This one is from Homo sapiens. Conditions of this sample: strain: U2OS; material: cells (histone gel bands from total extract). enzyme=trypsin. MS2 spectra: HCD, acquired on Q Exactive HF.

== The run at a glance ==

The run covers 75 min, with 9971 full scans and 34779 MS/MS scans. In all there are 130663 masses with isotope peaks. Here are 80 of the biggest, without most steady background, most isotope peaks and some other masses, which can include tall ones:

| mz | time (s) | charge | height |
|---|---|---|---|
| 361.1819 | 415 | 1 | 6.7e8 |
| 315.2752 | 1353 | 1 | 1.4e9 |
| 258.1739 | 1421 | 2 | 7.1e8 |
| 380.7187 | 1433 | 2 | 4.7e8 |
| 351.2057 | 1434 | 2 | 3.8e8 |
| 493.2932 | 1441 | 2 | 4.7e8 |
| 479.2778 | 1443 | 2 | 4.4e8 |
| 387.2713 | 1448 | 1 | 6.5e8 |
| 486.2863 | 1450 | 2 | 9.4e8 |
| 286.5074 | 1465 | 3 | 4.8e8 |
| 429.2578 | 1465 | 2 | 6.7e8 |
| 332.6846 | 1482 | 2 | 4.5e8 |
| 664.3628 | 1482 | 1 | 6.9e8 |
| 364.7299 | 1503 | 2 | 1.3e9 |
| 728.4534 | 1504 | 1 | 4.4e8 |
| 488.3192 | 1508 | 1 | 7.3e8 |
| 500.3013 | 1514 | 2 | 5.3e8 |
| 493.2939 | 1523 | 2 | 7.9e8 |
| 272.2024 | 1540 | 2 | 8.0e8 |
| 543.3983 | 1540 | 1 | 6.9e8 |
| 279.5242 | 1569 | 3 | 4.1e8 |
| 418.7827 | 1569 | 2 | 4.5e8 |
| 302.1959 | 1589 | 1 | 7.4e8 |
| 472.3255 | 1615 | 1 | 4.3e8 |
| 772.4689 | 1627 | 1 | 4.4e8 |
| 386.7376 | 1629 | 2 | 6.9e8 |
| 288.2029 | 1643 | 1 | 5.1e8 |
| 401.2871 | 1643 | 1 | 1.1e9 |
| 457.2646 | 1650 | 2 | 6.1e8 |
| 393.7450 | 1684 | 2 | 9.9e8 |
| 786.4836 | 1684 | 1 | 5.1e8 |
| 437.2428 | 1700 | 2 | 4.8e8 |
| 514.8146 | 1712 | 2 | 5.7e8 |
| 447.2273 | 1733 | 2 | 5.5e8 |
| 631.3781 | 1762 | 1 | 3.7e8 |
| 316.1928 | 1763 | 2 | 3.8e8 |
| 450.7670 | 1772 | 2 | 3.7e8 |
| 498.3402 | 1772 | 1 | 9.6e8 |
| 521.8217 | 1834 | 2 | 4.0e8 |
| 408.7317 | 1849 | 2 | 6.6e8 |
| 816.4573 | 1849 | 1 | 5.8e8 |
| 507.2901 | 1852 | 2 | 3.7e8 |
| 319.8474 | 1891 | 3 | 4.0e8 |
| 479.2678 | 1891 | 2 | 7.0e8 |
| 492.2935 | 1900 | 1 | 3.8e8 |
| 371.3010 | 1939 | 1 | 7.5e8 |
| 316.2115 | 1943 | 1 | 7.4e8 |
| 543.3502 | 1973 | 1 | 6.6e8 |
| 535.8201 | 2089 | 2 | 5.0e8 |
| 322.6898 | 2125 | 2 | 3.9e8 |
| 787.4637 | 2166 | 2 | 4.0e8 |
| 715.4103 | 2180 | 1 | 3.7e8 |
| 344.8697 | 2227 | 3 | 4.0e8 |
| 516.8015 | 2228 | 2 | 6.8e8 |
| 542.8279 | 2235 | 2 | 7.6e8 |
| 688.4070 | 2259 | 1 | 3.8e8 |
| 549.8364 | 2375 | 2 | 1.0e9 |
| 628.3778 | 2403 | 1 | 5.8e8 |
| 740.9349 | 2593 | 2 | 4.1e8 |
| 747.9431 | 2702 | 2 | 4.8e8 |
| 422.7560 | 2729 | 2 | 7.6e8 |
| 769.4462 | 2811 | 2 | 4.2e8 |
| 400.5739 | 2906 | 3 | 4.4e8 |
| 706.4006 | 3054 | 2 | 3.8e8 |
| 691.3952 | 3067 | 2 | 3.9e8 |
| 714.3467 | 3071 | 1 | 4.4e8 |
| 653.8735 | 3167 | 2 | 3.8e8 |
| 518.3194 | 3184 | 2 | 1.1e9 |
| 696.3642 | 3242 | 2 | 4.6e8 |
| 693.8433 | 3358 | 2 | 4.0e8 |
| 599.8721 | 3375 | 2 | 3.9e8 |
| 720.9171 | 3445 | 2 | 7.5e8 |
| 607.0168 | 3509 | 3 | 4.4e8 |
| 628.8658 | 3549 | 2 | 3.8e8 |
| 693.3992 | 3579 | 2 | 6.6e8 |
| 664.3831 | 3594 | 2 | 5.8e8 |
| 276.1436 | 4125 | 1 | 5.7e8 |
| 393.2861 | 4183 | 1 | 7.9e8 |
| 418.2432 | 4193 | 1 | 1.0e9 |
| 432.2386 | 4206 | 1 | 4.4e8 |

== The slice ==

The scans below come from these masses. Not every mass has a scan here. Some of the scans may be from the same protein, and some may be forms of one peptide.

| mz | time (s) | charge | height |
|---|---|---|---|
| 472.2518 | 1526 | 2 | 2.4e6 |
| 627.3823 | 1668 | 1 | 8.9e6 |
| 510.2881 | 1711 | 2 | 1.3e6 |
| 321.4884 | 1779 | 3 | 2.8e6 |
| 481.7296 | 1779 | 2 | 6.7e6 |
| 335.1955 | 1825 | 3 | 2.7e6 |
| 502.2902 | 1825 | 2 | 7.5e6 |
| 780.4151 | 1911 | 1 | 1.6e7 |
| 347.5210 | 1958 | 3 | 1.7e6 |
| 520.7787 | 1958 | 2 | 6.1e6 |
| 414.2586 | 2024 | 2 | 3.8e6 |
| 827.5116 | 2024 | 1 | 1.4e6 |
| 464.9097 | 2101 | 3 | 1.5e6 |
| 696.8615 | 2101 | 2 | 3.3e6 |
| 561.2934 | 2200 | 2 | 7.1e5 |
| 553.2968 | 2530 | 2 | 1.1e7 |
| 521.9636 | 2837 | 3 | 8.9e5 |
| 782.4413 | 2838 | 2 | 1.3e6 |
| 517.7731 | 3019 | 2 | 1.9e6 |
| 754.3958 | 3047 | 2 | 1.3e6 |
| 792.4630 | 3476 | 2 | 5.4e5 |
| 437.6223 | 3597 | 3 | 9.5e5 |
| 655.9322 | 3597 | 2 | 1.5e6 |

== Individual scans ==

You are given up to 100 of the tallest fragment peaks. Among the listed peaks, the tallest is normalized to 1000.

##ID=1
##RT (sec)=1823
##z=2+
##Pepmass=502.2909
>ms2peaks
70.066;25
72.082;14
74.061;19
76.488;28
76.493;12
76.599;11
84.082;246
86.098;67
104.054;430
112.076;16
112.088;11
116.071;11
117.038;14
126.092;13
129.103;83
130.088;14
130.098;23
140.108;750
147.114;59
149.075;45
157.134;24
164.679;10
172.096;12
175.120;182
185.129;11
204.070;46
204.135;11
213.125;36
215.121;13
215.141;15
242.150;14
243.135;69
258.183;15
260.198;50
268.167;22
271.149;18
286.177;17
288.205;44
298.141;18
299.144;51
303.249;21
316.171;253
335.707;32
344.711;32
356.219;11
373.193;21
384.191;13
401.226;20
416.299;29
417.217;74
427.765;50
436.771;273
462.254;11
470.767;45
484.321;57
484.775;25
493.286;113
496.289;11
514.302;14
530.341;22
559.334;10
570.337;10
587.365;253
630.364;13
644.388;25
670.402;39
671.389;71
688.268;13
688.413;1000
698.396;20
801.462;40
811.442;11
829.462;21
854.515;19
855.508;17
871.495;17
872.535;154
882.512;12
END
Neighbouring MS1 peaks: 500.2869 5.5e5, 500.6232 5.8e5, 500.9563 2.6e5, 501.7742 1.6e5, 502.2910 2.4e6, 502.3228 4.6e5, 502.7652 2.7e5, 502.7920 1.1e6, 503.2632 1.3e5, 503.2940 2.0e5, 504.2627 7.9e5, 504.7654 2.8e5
Fragment annotation: 175.120: y1 +R, 288.205: y2 +I, 416.299: y3 +K, 530.341: y4 +N, 587.365: y5 +G, 688.413: y6 +T, 344.711: y6^2+, 872.535: y7 +K[Propionyl], 436.771: y7^2+, 316.171: b2 +MK[Propionyl], 417.217: b3 +T, 829.462: b7, 570.337: y5-NH3, 670.402: y6-H2O, 671.389: y6-NH3, 335.707: y6-H2O^2+, 854.515: y7-H2O, 855.508: y7-NH3, 427.765: y7-H2O^2+, 299.144: b2-NH3, 493.286: p-H2O^2+, 258.183: int K[Propionyl]T-CO, 268.167: int K[Propionyl]T-H2O, 286.177: int K[Propionyl]T, 74.061: Imm-T, 84.082: Imm-K-NH3, 86.098: Imm-L/I, 104.054: Imm-M, 112.088: Imm-R-NH3
Sequences that fit:
* MK[Propionyl]TGNKIR - probable, 90%
Protein: Large ribosomal subunit protein eL39 (RPL39, P62891) (or a close relative)

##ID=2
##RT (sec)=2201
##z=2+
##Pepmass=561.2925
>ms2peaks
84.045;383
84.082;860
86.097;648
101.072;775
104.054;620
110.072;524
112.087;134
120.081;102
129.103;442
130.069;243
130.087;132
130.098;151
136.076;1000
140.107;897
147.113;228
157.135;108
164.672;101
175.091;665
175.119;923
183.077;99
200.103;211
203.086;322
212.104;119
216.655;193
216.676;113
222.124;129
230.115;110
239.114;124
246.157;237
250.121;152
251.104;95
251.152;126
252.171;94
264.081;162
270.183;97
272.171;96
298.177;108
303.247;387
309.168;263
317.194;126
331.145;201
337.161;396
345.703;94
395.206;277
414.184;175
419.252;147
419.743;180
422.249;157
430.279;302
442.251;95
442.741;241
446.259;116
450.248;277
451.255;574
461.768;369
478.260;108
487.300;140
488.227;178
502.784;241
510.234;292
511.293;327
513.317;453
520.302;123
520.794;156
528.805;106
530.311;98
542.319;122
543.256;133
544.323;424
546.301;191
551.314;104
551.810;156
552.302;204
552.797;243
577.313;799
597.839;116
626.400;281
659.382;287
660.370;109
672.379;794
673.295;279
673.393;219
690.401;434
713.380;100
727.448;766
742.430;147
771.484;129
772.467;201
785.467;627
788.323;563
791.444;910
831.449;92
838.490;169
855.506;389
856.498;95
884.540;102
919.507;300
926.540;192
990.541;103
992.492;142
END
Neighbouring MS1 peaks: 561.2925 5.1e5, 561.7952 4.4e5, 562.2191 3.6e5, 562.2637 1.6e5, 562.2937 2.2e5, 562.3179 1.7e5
Fragment annotation: 175.119: y1 +R, 246.157: y2 +A, 430.279: y3 +K[Propionyl], 577.313: y4 +M[Oxidation], 690.401: y5 +I, 345.703: y5^2+, 791.444: y6 +T, 919.507: y7 +Q, 990.541: y8 +A, 203.086: b2 +MA, 331.145: b3 +Q, 513.317: y4-CH4SO, 626.400: y5-CH4SO, 727.448: y6-CH4SO, 855.506: y7-CH4SO, 451.255: y7-H2O^2+, 926.540: y8-CH4SO, 414.184: b4-H2O, 175.091: a2, 546.301: int TIM[Oxidation]K[Propionyl], 84.045: Imm-Q-NH3, 86.097: Imm-L/I, 101.072: Imm-Q, 104.054: Imm-M, 112.087: Imm-R-NH3
Sequences that fit:
* MAQTIM[Oxidation]K[Propionyl]AR - probable, 90%
Protein: V-type proton ATPase subunit D (ATP6V1D, Q9Y5K8)

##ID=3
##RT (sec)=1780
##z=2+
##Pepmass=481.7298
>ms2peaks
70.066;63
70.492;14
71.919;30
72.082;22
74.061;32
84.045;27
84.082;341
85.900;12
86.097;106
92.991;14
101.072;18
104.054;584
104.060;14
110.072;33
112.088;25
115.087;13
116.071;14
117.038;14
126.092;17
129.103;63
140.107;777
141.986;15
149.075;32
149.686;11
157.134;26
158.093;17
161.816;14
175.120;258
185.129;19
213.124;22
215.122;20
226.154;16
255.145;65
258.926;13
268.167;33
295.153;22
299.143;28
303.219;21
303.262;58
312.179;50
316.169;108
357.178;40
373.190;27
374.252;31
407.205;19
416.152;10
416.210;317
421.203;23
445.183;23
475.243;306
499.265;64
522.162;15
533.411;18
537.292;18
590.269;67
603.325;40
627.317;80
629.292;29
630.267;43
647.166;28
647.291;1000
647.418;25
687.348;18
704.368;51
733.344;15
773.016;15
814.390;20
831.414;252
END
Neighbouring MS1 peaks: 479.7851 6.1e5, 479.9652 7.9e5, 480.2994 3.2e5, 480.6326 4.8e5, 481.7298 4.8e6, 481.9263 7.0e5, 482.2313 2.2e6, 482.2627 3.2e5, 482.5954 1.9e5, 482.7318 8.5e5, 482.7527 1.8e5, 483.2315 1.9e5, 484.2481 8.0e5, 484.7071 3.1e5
Fragment annotation: 175.120: y1 +R, 312.179: y2 +H, 475.243: y3 +Y, 590.269: y4 +D, 647.291: y5 +G, 831.414: y6 +K[Propionyl], 416.210: y6^2+, 316.169: b2 +MK[Propionyl], 373.190: b3 +G, 158.093: y1-NH3, 295.153: y2-NH3, 630.267: y5-NH3, 814.390: y6-NH3, 407.205: y6-H2O^2+, 299.143: b2-NH3, 357.178: int K[Propionyl]GD, 104.054: Imm-M, 110.072: Imm-H, 112.088: Imm-R-NH3
Sequences that fit:
* MK[Propionyl]GDYHR - probable, 90%
Protein: 14-3-3 protein epsilon (YWHAE, P62258)

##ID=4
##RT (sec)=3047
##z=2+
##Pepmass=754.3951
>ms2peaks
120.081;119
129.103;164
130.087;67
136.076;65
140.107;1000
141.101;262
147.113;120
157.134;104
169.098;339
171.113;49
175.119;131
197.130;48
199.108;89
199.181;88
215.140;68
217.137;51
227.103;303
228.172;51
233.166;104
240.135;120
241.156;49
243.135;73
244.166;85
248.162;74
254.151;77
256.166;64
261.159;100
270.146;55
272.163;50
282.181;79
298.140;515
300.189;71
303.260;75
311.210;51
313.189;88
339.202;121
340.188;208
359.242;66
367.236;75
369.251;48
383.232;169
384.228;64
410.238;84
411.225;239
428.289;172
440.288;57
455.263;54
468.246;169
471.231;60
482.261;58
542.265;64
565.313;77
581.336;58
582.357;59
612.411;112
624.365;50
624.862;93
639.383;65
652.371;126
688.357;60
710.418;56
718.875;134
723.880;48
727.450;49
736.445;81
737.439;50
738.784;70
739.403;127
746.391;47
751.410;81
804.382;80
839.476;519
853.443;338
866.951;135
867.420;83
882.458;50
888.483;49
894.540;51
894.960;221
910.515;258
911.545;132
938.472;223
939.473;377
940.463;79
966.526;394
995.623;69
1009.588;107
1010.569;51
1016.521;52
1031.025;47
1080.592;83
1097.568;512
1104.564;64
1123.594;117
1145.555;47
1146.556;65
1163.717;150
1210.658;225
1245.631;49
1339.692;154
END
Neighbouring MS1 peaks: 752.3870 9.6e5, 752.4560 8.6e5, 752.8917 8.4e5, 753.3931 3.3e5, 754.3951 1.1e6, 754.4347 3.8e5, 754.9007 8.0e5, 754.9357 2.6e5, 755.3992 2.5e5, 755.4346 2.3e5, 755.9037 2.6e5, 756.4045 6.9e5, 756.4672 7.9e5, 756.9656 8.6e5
Fragment annotation: 147.113: y1 +K, 248.162: y2 +T, 468.246: y4 +GY, 652.371: y5 +K[Propionyl], 739.403: y6 +S, 853.443: y7 +N, 966.526: y8 +L, 1210.658: y10 +IM, 1339.692: y11 +E, 718.875: y12^2+ +P, 169.098: b2 +AP, 298.140: b3 +E, 411.225: b4 +I, 542.265: b5 +M, 1097.568: b10, 129.103: y1-H2O, 130.087: y1-NH3, 141.101: a2, 270.146: a3, 383.232: a4, 340.188: int PEI, 471.231: int PEIM, 136.076: Imm-Y
Sequences that fit:
* APEIMLNSK[Propionyl]GYTK - probable, 90%
Protein: Mitogen-activated protein kinase 1 (MAPK1, P28482) (or a close relative)

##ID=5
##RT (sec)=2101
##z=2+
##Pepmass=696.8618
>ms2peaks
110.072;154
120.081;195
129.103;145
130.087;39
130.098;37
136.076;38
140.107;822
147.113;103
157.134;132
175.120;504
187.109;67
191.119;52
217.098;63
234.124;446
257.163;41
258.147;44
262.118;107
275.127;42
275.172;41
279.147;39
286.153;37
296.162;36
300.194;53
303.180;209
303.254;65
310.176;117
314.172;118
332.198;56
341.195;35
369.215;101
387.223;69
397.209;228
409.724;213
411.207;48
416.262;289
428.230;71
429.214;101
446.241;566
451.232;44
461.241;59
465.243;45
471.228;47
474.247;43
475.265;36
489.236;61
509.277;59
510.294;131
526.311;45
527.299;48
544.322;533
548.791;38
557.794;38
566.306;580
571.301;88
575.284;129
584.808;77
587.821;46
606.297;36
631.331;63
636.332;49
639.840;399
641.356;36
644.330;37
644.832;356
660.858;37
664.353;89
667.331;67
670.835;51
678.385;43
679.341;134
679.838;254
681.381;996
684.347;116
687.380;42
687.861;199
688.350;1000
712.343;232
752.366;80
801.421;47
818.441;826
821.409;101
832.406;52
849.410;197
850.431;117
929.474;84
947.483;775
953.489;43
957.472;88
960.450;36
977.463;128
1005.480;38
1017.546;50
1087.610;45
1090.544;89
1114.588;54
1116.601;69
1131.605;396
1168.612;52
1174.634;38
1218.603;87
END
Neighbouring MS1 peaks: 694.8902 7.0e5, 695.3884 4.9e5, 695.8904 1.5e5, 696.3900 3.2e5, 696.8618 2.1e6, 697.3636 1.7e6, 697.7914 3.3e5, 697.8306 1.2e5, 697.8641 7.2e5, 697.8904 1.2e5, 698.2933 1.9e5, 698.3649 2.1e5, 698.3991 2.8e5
Fragment annotation: 175.120: y1 +R, 303.180: y2 +Q, 416.262: y3 +L, 544.322: y4 +Q, 681.381: y5 +H, 341.195: y5^2+, 818.441: y6 +H, 409.724: y6^2+, 947.483: y7 +E, 474.247: y7^2+, 1131.605: y8 +K[Propionyl], 566.306: y8^2+, 639.840: y9^2+ +F, 262.118: b2 +NF, 446.241: b3 +K[Propionyl], 575.284: b4 +E, 712.343: b5 +H, 849.410: b6 +H, 977.463: b7 +Q, 489.236: b7^2+, 1090.544: b8 +L, 1218.603: b9 +Q, 286.153: y2-NH3, 526.311: y4-H2O, 527.299: y4-NH3, 664.353: y5-NH3, 801.421: y6-NH3, 929.474: y7-H2O, 465.243: y7-H2O^2+, 1114.588: y8-NH3, 557.794: y8-NH3^2+, 631.331: y9-NH3^2+, 428.230: b3-H2O, 429.214: b3-NH3, 234.124: a2, 684.347: a5, 821.409: a6, 687.861: p-H2O^2+, 688.350: p-NH3^2+, 275.127: int HH, 296.162: int K[Propionyl]E-H2O, 314.172: int K[Propionyl]E, 332.198: int FK[Propionyl], 451.232: int K[Propionyl]EH, 461.241: int FK[Propionyl]E, 110.072: Imm-H, 120.081: Imm-F
Sequences that fit:
* NFK[Propionyl]EHHQLQR - probable, 90%
Protein: Dehydrogenase/reductase SDR family member 2, mitochondrial (DHRS2, Q13268)

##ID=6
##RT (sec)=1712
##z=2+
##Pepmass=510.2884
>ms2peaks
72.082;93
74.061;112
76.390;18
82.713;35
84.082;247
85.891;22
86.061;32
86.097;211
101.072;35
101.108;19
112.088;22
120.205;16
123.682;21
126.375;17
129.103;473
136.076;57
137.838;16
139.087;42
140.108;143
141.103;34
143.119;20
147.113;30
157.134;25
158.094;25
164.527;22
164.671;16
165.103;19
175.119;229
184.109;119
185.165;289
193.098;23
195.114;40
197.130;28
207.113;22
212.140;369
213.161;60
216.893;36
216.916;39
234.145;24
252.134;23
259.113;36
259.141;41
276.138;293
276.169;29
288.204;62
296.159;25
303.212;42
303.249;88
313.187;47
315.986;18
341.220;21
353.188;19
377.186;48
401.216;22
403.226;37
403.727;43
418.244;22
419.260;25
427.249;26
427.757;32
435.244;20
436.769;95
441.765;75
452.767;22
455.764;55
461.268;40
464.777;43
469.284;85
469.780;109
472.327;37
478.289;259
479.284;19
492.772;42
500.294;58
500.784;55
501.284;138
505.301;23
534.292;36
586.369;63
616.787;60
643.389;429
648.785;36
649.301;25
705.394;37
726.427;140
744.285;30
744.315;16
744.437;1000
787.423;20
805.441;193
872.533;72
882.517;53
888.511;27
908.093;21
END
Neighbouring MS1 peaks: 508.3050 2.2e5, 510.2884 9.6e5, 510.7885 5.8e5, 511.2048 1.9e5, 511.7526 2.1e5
Against scan 1, this peptide measures about 16.00 Da heavier. The peaks in common include scan 1's y1, y2, y7 and y7^2+.
Fragment annotation: 175.119: y1 +R, 288.204: y2 +I, 472.327: y3 +K[Propionyl], 586.369: y4 +N, 643.389: y5 +G, 744.437: y6 +T, 872.533: y7 +K, 436.769: y7^2+, 276.138: b2 +M[Oxidation]K, 377.186: b3 +T, 158.094: y1-NH3, 726.427: y6-H2O, 212.140: b2-CH4SO, 259.113: b2-NH3, 313.187: b3-CH4SO, 478.289: p-CH4SO^2+, 501.284: p-H2O^2+, 401.216: int KTGN, 74.061: Imm-T, 84.082: Imm-K-NH3, 86.097: Imm-L/I, 101.108: Imm-K, 112.088: Imm-R-NH3
Sequences that fit:
* M[Oxidation]KTGNK[Propionyl]IR - probable, 90%
Protein: Large ribosomal subunit protein eL39 (RPL39, P62891) (or a close relative)

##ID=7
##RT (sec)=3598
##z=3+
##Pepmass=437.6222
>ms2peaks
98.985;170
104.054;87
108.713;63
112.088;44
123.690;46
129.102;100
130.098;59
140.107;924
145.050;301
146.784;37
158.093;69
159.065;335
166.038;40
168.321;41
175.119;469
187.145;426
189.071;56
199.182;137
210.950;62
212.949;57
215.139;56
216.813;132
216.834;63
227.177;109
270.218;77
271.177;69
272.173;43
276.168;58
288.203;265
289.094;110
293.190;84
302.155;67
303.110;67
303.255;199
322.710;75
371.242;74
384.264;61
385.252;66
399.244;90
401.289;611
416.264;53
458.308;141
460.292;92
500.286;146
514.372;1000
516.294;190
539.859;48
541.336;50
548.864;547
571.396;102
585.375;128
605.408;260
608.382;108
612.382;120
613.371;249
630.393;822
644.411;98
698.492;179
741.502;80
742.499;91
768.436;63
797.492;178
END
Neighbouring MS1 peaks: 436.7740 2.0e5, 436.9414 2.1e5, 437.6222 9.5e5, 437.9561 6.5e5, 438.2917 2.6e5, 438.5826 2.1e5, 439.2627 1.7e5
Fragment annotation: 175.119: y1 +R, 288.203: y2 +L, 401.289: y3 +L, 514.372: y4 +I, 698.492: y5 +K[Propionyl], 548.864: y8^2+ +REI, 605.408: y9^2+ +L, 215.139: b2 +TL, 371.242: b3 +R, 500.286: b4 +E, 613.371: b5 +I, 797.492: b6 +K[Propionyl], 399.244: b6^2+, 158.093: y1-NH3, 271.177: y2-NH3, 384.264: y3-NH3, 539.859: y8-H2O^2+, 187.145: a2, 585.375: a5, 199.182: int IL-CO, 227.177: int IL, 112.088: Imm-R-NH3
Sequences that fit:
* TLREIK[Propionyl]ILLR - probable, 90%
Protein: Mitogen-activated protein kinase 1 (MAPK1, P28482)

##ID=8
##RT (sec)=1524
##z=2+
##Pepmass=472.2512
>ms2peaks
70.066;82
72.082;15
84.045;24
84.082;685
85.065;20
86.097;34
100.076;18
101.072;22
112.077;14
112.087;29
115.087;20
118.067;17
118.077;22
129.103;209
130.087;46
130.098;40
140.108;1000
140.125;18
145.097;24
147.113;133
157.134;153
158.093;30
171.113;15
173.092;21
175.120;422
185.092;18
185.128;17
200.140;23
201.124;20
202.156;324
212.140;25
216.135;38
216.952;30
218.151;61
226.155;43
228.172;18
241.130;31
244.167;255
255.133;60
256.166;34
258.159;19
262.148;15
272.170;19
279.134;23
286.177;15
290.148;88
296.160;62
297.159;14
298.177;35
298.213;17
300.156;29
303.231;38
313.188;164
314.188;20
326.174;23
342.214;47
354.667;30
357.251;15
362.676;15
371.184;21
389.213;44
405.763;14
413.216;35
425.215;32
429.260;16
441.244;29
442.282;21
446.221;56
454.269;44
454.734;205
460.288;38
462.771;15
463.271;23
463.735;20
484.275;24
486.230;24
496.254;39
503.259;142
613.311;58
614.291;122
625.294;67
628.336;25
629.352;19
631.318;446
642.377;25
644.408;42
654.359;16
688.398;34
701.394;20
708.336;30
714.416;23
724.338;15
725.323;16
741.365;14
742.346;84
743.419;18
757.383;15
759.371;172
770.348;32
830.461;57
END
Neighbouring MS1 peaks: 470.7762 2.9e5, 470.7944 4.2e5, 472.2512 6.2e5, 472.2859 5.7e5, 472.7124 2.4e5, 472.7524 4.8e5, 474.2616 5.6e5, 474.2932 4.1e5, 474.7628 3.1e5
Fragment annotation: 175.120: y1 +R, 290.148: y2 +D, 389.213: y3 +V, 503.259: y4 +N, 631.318: y5 +Q, 759.371: y6 +Q, 313.188: b2 +K[Propionyl]Q, 441.244: b3 +Q, 654.359: b5 +NV, 158.093: y1-NH3, 486.230: y4-NH3, 613.311: y5-H2O, 614.291: y5-NH3, 741.365: y6-H2O, 742.346: y6-NH3, 371.184: y6-H2O^2+, 296.160: b2-NH3, 157.134: a1, 463.735: p-NH3^2+, 72.082: Imm-V, 84.045: Imm-Q-NH3, 101.072: Imm-Q, 112.087: Imm-R-NH3
Sequences that fit:
* K[Propionyl]QQNVDR - probable, 90%
Protein: Dehydrogenase/reductase SDR family member 2, mitochondrial (DHRS2, Q13268)

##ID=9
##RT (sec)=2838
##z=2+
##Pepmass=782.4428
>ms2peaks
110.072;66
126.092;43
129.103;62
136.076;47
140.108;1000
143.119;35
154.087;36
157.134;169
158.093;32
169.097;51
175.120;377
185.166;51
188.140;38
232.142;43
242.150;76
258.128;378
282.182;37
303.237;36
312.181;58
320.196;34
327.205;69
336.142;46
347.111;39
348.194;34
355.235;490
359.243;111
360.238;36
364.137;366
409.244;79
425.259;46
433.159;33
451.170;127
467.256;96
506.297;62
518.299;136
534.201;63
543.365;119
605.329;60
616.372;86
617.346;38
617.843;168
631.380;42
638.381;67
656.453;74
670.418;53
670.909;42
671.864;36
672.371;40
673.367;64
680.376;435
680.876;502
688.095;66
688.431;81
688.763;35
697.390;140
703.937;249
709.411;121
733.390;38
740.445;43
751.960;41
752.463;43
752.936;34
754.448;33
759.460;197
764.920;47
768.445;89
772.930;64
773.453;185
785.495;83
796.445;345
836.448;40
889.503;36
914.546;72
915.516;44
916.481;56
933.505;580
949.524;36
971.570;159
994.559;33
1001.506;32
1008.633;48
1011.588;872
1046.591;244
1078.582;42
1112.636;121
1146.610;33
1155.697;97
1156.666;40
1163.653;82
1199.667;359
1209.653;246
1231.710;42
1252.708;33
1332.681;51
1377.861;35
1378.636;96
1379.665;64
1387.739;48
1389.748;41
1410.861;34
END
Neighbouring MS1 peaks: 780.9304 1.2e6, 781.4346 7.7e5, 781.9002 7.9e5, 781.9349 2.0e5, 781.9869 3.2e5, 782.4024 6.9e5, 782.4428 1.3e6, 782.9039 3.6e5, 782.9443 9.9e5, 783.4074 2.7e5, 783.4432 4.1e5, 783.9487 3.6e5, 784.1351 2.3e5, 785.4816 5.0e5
Fragment annotation: 175.120: y1 +R, 312.181: y2 +H, 425.259: y3 +L, 638.381: y5 +NV, 709.411: y6 +A, 796.445: y7 +S, 933.505: y8 +H, 467.256: y8^2+, 1046.591: y9 +I, 1209.653: y10 +Y, 605.329: y10^2+, 697.390: y11^2+ +K[Propionyl], 355.235: b3 +GLK[Propionyl], 518.299: b4 +Y, 631.380: b5 +I, 768.445: b6 +H, 1252.708: b11, 158.093: y1-NH3, 916.481: y8-NH3, 143.119: a2, 740.445: a6, 327.205: int NVL, 110.072: Imm-H, 136.076: Imm-Y
Sequences that fit:
* GLK[Propionyl]YIHSANVLHR - probable, 90%
Protein: Mitogen-activated protein kinase 1 (MAPK1, P28482) (or a close relative)

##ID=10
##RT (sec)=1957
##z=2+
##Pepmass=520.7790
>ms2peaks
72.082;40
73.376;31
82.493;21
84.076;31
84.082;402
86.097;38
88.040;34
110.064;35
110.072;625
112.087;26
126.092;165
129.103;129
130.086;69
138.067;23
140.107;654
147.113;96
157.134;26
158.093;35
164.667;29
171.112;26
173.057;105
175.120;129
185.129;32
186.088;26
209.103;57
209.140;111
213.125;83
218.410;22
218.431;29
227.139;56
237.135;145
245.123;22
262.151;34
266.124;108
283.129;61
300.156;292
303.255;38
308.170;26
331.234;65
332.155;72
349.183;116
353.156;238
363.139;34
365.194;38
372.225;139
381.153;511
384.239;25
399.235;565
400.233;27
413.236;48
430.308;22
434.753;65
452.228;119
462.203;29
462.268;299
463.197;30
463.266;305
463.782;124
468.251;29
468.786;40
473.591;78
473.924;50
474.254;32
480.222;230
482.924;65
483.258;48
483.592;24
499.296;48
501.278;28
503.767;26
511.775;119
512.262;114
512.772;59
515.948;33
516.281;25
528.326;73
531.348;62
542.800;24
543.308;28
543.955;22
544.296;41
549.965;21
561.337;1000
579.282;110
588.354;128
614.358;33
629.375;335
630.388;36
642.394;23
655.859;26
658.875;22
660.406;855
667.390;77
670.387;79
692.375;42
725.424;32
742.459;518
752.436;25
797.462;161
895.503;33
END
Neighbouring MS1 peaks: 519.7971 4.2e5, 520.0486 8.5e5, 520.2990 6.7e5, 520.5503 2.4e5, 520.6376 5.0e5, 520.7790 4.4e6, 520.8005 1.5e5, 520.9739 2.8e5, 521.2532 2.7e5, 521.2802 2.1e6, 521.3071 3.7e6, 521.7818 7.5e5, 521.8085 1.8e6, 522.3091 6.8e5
Fragment annotation: 175.120: y1 +R, 262.151: y2 +S, 349.183: y3 +S, 462.268: y4 +I, 561.337: y5 +V, 660.406: y6 +V, 797.462: y7 +H, 399.235: y7^2+, 434.753: y8^2+ +A, 463.266: y9^2+ +G, 173.057: b2 +DG, 381.153: b4 +AH, 480.222: b5 +V, 692.375: b7 +VI, 158.093: y1-NH3, 245.123: y2-NH3, 332.155: y3-NH3, 642.394: y6-H2O, 363.139: b4-H2O, 88.040: a1, 353.156: a4, 452.228: a5, 511.775: p-H2O^2+, 512.262: p-NH3^2+, 209.103: int AH, 209.140: int HV-CO, 237.135: int HV, 266.124: int GAH, 308.170: int AHV, 365.194: int GAHV, 72.082: Imm-V, 86.097: Imm-L/I, 110.072: Imm-H, 112.087: Imm-R-NH3
Sequences that fit:
* DGAHVVISSR - confident, 99%
Protein: Dehydrogenase/reductase SDR family member 2, mitochondrial (DHRS2, Q13268)

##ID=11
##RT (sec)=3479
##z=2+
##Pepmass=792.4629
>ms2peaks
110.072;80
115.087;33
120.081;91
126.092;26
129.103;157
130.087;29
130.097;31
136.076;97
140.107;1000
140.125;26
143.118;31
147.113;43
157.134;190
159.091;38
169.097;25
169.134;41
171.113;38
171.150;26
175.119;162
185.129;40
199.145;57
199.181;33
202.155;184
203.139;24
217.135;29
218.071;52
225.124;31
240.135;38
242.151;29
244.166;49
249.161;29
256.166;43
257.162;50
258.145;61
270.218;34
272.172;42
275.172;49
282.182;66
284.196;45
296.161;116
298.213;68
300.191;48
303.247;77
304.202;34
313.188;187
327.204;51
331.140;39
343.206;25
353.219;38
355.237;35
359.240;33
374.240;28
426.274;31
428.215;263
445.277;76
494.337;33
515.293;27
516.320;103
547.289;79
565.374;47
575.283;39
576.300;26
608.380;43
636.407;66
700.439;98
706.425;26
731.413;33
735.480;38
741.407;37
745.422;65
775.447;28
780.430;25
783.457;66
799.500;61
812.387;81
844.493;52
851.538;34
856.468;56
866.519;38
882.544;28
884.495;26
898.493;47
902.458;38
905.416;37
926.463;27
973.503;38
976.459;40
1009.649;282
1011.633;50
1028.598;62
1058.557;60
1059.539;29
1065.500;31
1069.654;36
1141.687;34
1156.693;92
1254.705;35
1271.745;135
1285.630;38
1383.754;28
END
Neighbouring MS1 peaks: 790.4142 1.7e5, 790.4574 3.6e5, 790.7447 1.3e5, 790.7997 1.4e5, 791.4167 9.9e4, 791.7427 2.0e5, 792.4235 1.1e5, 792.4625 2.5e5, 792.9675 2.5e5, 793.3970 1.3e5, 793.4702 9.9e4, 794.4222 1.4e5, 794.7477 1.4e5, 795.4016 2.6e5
Fragment annotation: 147.113: y1 +K, 275.172: y2 +Q, 374.240: y3 +V, 445.277: y4 +A, 516.320: y5 +A, 700.439: y6 +K[Propionyl], 799.500: y7 +V, 1009.649: y9 +PL, 1156.693: y10 +F, 1271.745: y11 +D, 313.188: b2 +K[Propionyl]Q, 428.215: b3 +D, 575.283: b4 +F, 884.495: b7 +PLV, 129.103: y1-H2O, 130.087: y1-NH3, 257.162: y2-H2O, 258.145: y2-NH3, 1254.705: y11-NH3, 296.161: b2-NH3, 157.134: a1, 547.289: a4, 783.457: p-H2O^2+, 242.151: int AAV, 327.204: int K[Propionyl]AA, 355.237: int VK[Propionyl]A, 426.274: int VK[Propionyl]AA, 494.337: int PLVK[Propionyl], 565.374: int PLVK[Propionyl]A, 636.407: int PLVK[Propionyl]AA, 120.081: Imm-F
Sequences that fit:
* K[Propionyl]QDFPLVK[Propionyl]AAVQK - probable, 90%
Protein: V-type proton ATPase subunit E 1 (ATP6V1E1, P36543)

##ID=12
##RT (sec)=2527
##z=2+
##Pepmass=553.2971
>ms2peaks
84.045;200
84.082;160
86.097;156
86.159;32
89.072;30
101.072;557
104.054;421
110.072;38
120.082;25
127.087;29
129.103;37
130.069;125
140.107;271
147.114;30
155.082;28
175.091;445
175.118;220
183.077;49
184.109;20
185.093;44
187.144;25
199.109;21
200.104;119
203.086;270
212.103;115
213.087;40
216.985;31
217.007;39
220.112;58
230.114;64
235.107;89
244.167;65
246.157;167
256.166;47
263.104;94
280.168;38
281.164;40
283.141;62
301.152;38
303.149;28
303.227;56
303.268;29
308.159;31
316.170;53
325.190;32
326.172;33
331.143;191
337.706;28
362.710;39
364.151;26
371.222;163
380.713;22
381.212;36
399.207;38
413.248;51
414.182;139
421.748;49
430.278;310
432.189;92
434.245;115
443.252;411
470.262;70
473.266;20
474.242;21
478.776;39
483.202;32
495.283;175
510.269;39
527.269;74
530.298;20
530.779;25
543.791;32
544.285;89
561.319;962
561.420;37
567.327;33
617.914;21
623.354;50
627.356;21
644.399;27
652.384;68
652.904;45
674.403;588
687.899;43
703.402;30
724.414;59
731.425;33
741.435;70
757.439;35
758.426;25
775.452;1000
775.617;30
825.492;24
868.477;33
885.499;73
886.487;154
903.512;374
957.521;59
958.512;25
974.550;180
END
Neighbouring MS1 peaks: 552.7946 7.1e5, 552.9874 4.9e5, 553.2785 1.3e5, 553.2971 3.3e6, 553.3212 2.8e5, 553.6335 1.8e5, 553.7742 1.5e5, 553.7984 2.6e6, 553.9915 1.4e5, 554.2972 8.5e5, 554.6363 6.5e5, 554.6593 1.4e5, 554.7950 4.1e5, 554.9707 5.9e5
Relative to scan 2, this peptide measures about 15.99 Da lighter. Shared peaks include that scan's b2, b3, y1, y2 and y3. Shifted by that mass, divided by the ion's charge: scan 2's y4 to 561.319, y5 to 674.403, y5^2+ to 337.706, y6 to 775.452, y7 to 903.512.
Fragment annotation: 175.118: y1 +R, 246.157: y2 +A, 430.278: y3 +K[Propionyl], 561.319: y4 +M, 281.164: y4^2+, 674.403: y5 +I, 337.706: y5^2+, 775.452: y6 +T, 903.512: y7 +Q, 974.550: y8 +A, 203.086: b2 +MA, 331.143: b3 +Q, 432.189: b4 +T, 413.248: y3-NH3, 757.439: y6-H2O, 758.426: y6-NH3, 885.499: y7-H2O, 886.487: y7-NH3, 443.252: y7-H2O^2+, 957.521: y8-NH3, 478.776: y8-H2O^2+, 414.182: b4-H2O, 527.269: b5-H2O, 175.091: a2, 303.149: a3, 200.104: int AQ, 212.103: int QT-H2O, 230.114: int QT, 256.166: int K[Propionyl]A, 283.141: int AQT-H2O, 301.152: int AQT, 316.170: int MK[Propionyl], 474.242: int QTIM, 530.298: int TIMK[Propionyl], 84.045: Imm-Q-NH3, 86.097: Imm-L/I, 101.072: Imm-Q, 104.054: Imm-M
Sequences that fit:
* MAQTIMK[Propionyl]AR - probable, 90%
Protein: V-type proton ATPase subunit D (ATP6V1D, Q9Y5K8)

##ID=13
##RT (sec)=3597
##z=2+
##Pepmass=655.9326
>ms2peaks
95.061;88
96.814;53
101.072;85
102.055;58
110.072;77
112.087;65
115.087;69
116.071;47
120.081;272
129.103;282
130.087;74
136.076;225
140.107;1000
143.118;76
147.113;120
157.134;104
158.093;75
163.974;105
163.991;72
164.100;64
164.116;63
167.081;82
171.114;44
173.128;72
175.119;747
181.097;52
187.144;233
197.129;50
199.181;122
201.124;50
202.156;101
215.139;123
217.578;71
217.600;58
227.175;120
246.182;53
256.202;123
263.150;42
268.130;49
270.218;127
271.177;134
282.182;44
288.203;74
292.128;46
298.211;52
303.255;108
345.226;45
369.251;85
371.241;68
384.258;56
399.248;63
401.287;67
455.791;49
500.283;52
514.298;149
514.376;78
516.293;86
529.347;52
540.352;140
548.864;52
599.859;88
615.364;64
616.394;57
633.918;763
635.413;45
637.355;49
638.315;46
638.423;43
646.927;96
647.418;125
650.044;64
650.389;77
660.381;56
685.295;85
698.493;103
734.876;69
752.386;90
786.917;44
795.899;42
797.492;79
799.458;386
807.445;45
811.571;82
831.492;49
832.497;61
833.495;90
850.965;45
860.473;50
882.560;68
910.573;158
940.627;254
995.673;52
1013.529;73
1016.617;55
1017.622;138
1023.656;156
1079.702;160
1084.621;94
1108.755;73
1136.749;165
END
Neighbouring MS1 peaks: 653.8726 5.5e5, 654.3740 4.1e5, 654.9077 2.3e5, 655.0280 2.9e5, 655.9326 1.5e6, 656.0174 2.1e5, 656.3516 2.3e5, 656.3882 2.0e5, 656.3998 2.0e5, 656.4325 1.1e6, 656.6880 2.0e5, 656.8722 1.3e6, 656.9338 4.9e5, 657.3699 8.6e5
Same neutral mass as scan 7, at another charge and at about the same time. The peaks in common include that scan's b6, b6^2+, y1, y2, y3, y4, y5 and y8^2+.
Fragment annotation: 175.119: y1 +R, 288.203: y2 +L, 401.287: y3 +L, 514.376: y4 +I, 698.493: y5 +K[Propionyl], 811.571: y6 +I, 940.627: y7 +E, 548.864: y8^2+ +R, 215.139: b2 +TL, 371.241: b3 +R, 500.283: b4 +E, 797.492: b6 +IK[Propionyl], 399.248: b6^2+, 910.573: b7 +I, 455.791: b7^2+, 1023.656: b8 +L, 1136.749: b9 +L, 158.093: y1-NH3, 271.177: y2-NH3, 384.258: y3-NH3, 1079.702: y8-NH3, 540.352: y8-NH3^2+, 197.129: b2-H2O, 187.144: a2, 646.927: p-H2O^2+, 647.418: p-NH3^2+, 102.055: Imm-E, 112.087: Imm-R-NH3
Sequences that fit:
* TLREIK[Propionyl]ILLR - probable, 90%
Protein: Mitogen-activated protein kinase 1 (MAPK1, P28482)

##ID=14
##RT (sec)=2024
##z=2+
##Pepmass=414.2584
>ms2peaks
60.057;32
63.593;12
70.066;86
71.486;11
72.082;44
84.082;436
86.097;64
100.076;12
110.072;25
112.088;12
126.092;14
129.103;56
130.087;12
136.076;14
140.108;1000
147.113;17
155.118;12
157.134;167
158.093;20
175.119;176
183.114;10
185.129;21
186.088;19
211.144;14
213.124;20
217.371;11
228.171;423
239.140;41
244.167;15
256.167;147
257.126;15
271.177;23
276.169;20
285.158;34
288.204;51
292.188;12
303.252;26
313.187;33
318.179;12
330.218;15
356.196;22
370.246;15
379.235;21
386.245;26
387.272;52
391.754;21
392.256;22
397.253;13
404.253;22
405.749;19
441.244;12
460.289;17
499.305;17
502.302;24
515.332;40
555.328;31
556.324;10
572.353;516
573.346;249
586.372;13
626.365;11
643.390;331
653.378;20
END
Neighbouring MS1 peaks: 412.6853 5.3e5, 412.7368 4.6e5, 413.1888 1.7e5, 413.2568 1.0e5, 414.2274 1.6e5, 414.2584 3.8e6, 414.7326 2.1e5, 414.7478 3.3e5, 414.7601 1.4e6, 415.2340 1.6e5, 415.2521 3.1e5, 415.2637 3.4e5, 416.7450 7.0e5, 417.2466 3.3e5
Fragment annotation: 175.119: y1 +R, 288.204: y2 +I, 387.272: y3 +V, 515.332: y4 +Q, 572.353: y5 +G, 643.390: y6 +A, 256.167: b2 +K[Propionyl]A, 313.187: b3 +G, 441.244: b4 +Q, 158.093: y1-NH3, 271.177: y2-NH3, 370.246: y3-NH3, 555.328: y5-NH3, 626.365: y6-NH3, 239.140: b2-NH3, 157.134: a1, 228.171: a2, 405.749: p-NH3^2+, 186.088: int GQ, 257.126: int AGQ, 285.158: int GQV, 356.196: int AGQV, 72.082: Imm-V, 86.097: Imm-L/I, 112.088: Imm-R-NH3
Sequences that fit:
* K[Propionyl]AGQVIR - probable, 85%
Protein: Rab GDP dissociation inhibitor alpha (GDI1, P31150)

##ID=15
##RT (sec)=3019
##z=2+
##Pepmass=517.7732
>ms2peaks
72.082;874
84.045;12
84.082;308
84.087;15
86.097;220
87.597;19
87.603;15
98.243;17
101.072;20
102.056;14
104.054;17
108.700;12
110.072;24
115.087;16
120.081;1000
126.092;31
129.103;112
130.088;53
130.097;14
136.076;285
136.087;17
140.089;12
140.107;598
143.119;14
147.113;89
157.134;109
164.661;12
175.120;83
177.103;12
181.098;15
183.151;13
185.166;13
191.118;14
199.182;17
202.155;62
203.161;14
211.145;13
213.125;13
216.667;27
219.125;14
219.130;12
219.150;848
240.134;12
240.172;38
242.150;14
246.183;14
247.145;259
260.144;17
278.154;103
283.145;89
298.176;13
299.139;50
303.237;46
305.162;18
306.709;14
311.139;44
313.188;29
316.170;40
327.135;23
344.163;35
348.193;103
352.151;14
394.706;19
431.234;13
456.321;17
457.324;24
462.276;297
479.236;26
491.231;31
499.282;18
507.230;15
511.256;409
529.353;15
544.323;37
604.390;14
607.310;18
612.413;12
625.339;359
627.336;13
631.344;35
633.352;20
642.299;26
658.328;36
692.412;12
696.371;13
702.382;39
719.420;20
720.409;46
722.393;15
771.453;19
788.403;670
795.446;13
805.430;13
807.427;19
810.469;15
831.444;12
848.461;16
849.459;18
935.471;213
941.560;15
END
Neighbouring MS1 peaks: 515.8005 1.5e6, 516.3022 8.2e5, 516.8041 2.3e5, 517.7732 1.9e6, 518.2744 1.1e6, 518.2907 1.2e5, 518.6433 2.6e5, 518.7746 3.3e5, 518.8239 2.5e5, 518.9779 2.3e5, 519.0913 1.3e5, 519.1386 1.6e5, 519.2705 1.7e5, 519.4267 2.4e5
Fragment annotation: 147.113: y1 +K, 278.154: y2 +M, 462.276: y3 +K[Propionyl], 625.339: y4 +Y, 788.403: y5 +Y, 394.706: y5^2+, 935.471: y6 +F, 247.145: b2 +VF, 129.103: y1-H2O, 130.088: y1-NH3, 260.144: y2-H2O, 219.150: a2, 283.145: int FY-CO, 299.139: int YY-CO, 311.139: int FY, 316.170: int K[Propionyl]M, 327.135: int YY, 348.193: int YK[Propionyl], 479.236: int YK[Propionyl]M, 511.256: int YYK[Propionyl], 642.299: int YYK[Propionyl]M, 658.328: int FYYK[Propionyl], 72.082: Imm-V, 84.082: Imm-K-NH3, 104.054: Imm-M, 120.081: Imm-F, 136.076: Imm-Y
Sequences that fit:
* VFYYK[Propionyl]MK - probable, 90%
Protein: 14-3-3 protein epsilon (YWHAE, P62258)

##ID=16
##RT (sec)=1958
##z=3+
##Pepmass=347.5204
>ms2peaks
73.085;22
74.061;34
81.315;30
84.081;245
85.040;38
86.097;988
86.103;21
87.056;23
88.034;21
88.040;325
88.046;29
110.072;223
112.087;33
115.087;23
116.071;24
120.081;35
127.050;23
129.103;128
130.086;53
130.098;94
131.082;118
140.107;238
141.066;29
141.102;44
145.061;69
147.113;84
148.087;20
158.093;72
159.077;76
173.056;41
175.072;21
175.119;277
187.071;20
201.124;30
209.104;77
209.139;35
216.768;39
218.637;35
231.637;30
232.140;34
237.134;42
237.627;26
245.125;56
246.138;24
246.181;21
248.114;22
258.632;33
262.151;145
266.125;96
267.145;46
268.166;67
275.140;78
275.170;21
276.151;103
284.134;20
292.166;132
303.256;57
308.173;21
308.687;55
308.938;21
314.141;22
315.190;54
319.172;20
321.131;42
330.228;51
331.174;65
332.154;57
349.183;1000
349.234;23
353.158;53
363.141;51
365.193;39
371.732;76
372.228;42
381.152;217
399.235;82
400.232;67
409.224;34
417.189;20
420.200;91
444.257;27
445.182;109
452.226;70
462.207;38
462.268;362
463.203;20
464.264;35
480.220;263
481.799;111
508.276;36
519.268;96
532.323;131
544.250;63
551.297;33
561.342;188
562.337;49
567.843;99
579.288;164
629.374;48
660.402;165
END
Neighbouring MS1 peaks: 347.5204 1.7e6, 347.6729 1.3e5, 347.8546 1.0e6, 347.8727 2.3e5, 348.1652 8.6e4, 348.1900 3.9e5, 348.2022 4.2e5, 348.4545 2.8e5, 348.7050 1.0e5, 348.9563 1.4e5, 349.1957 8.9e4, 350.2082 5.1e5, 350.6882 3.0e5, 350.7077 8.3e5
The same neutral mass as scan 10, at another charge and at about the same time. Recurring here: scan 10's b4, b5, y1, y2, y3, y4, y6 and y7^2+.
Fragment annotation: 175.119: y1 +R, 262.151: y2 +S, 349.183: y3 +S, 462.268: y4 +I, 231.637: y4^2+, 660.402: y6 +VV, 399.235: y7^2+ +H, 173.056: b2 +DG, 381.152: b4 +AH, 480.220: b5 +V, 579.288: b6 +V, 158.093: y1-NH3, 245.125: y2-NH3, 331.174: y3-H2O, 332.154: y3-NH3, 444.257: y4-H2O, 363.141: b4-H2O, 462.207: b5-H2O, 88.040: a1, 145.061: a2, 353.158: a4, 452.226: a5, 551.297: a6, 175.072: int SS, 201.124: int IS, 209.104: int AH, 209.139: int HV-CO, 237.134: int HV, 266.125: int GAH, 308.173: int AHV, 365.193: int GAHV, 86.097: Imm-L/I, 110.072: Imm-H, 112.087: Imm-R-NH3
Sequences that fit:
* DGAHVVISSR - confident, 99%
Protein: Dehydrogenase/reductase SDR family member 2, mitochondrial (DHRS2, Q13268)

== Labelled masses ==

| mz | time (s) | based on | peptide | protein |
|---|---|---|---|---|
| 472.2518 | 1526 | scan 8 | K[Propionyl]QQNVDR | DHRS2 |
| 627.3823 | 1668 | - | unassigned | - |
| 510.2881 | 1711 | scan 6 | M[Oxidation]KTGNK[Propionyl]IR | RPL39 (or a close relative) |
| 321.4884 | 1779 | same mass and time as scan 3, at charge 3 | MK[Propionyl]GDYHR | YWHAE |
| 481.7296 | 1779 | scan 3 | MK[Propionyl]GDYHR | YWHAE |
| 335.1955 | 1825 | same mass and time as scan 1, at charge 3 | MK[Propionyl]TGNKIR | RPL39 (or a close relative) |
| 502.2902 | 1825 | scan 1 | MK[Propionyl]TGNKIR | RPL39 (or a close relative) |
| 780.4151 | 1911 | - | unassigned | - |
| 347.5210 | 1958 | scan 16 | DGAHVVISSR | DHRS2 |
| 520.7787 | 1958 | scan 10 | DGAHVVISSR | DHRS2 |
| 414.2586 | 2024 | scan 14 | K[Propionyl]AGQVIR | GDI1 |
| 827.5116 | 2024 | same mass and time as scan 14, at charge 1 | K[Propionyl]AGQVIR | GDI1 |
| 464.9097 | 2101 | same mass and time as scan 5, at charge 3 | NFK[Propionyl]EHHQLQR | DHRS2 |
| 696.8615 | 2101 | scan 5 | NFK[Propionyl]EHHQLQR | DHRS2 |
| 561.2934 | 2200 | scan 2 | MAQTIM[Oxidation]K[Propionyl]AR | ATP6V1D |
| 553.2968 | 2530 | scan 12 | MAQTIMK[Propionyl]AR | ATP6V1D |
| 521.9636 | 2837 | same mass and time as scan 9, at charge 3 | GLK[Propionyl]YIHSANVLHR | MAPK1 (or a close relative) |
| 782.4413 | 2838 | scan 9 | GLK[Propionyl]YIHSANVLHR | MAPK1 (or a close relative) |
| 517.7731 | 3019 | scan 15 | VFYYK[Propionyl]MK | YWHAE |
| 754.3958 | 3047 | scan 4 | APEIMLNSK[Propionyl]GYTK | MAPK1 (or a close relative) |
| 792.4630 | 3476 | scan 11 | K[Propionyl]QDFPLVK[Propionyl]AAVQK | ATP6V1E1 |
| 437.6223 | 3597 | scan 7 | TLREIK[Propionyl]ILLR | MAPK1 |
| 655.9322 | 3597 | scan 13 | TLREIK[Propionyl]ILLR | MAPK1 |

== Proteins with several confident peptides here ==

- Scans 3 and 15: 2 peptides of 14-3-3 protein epsilon (YWHAE, P62258). These scans cover residues 119-130 of its 255 residues.
- Scans 4, 7, 9 and 13: 3 peptides of Mitogen-activated protein kinase 1 (MAPK1, P28482). These scans cover residues 68-77, 136-148 and 195-207 of its 360 residues. 2 of the peptides could also come from a close relative.
- Scans 5, 8, 10 and 16: 3 peptides of Dehydrogenase/reductase SDR family member 2, mitochondrial (DHRS2, Q13268). These scans cover residues 59-75 and 235-244 of its 280 residues.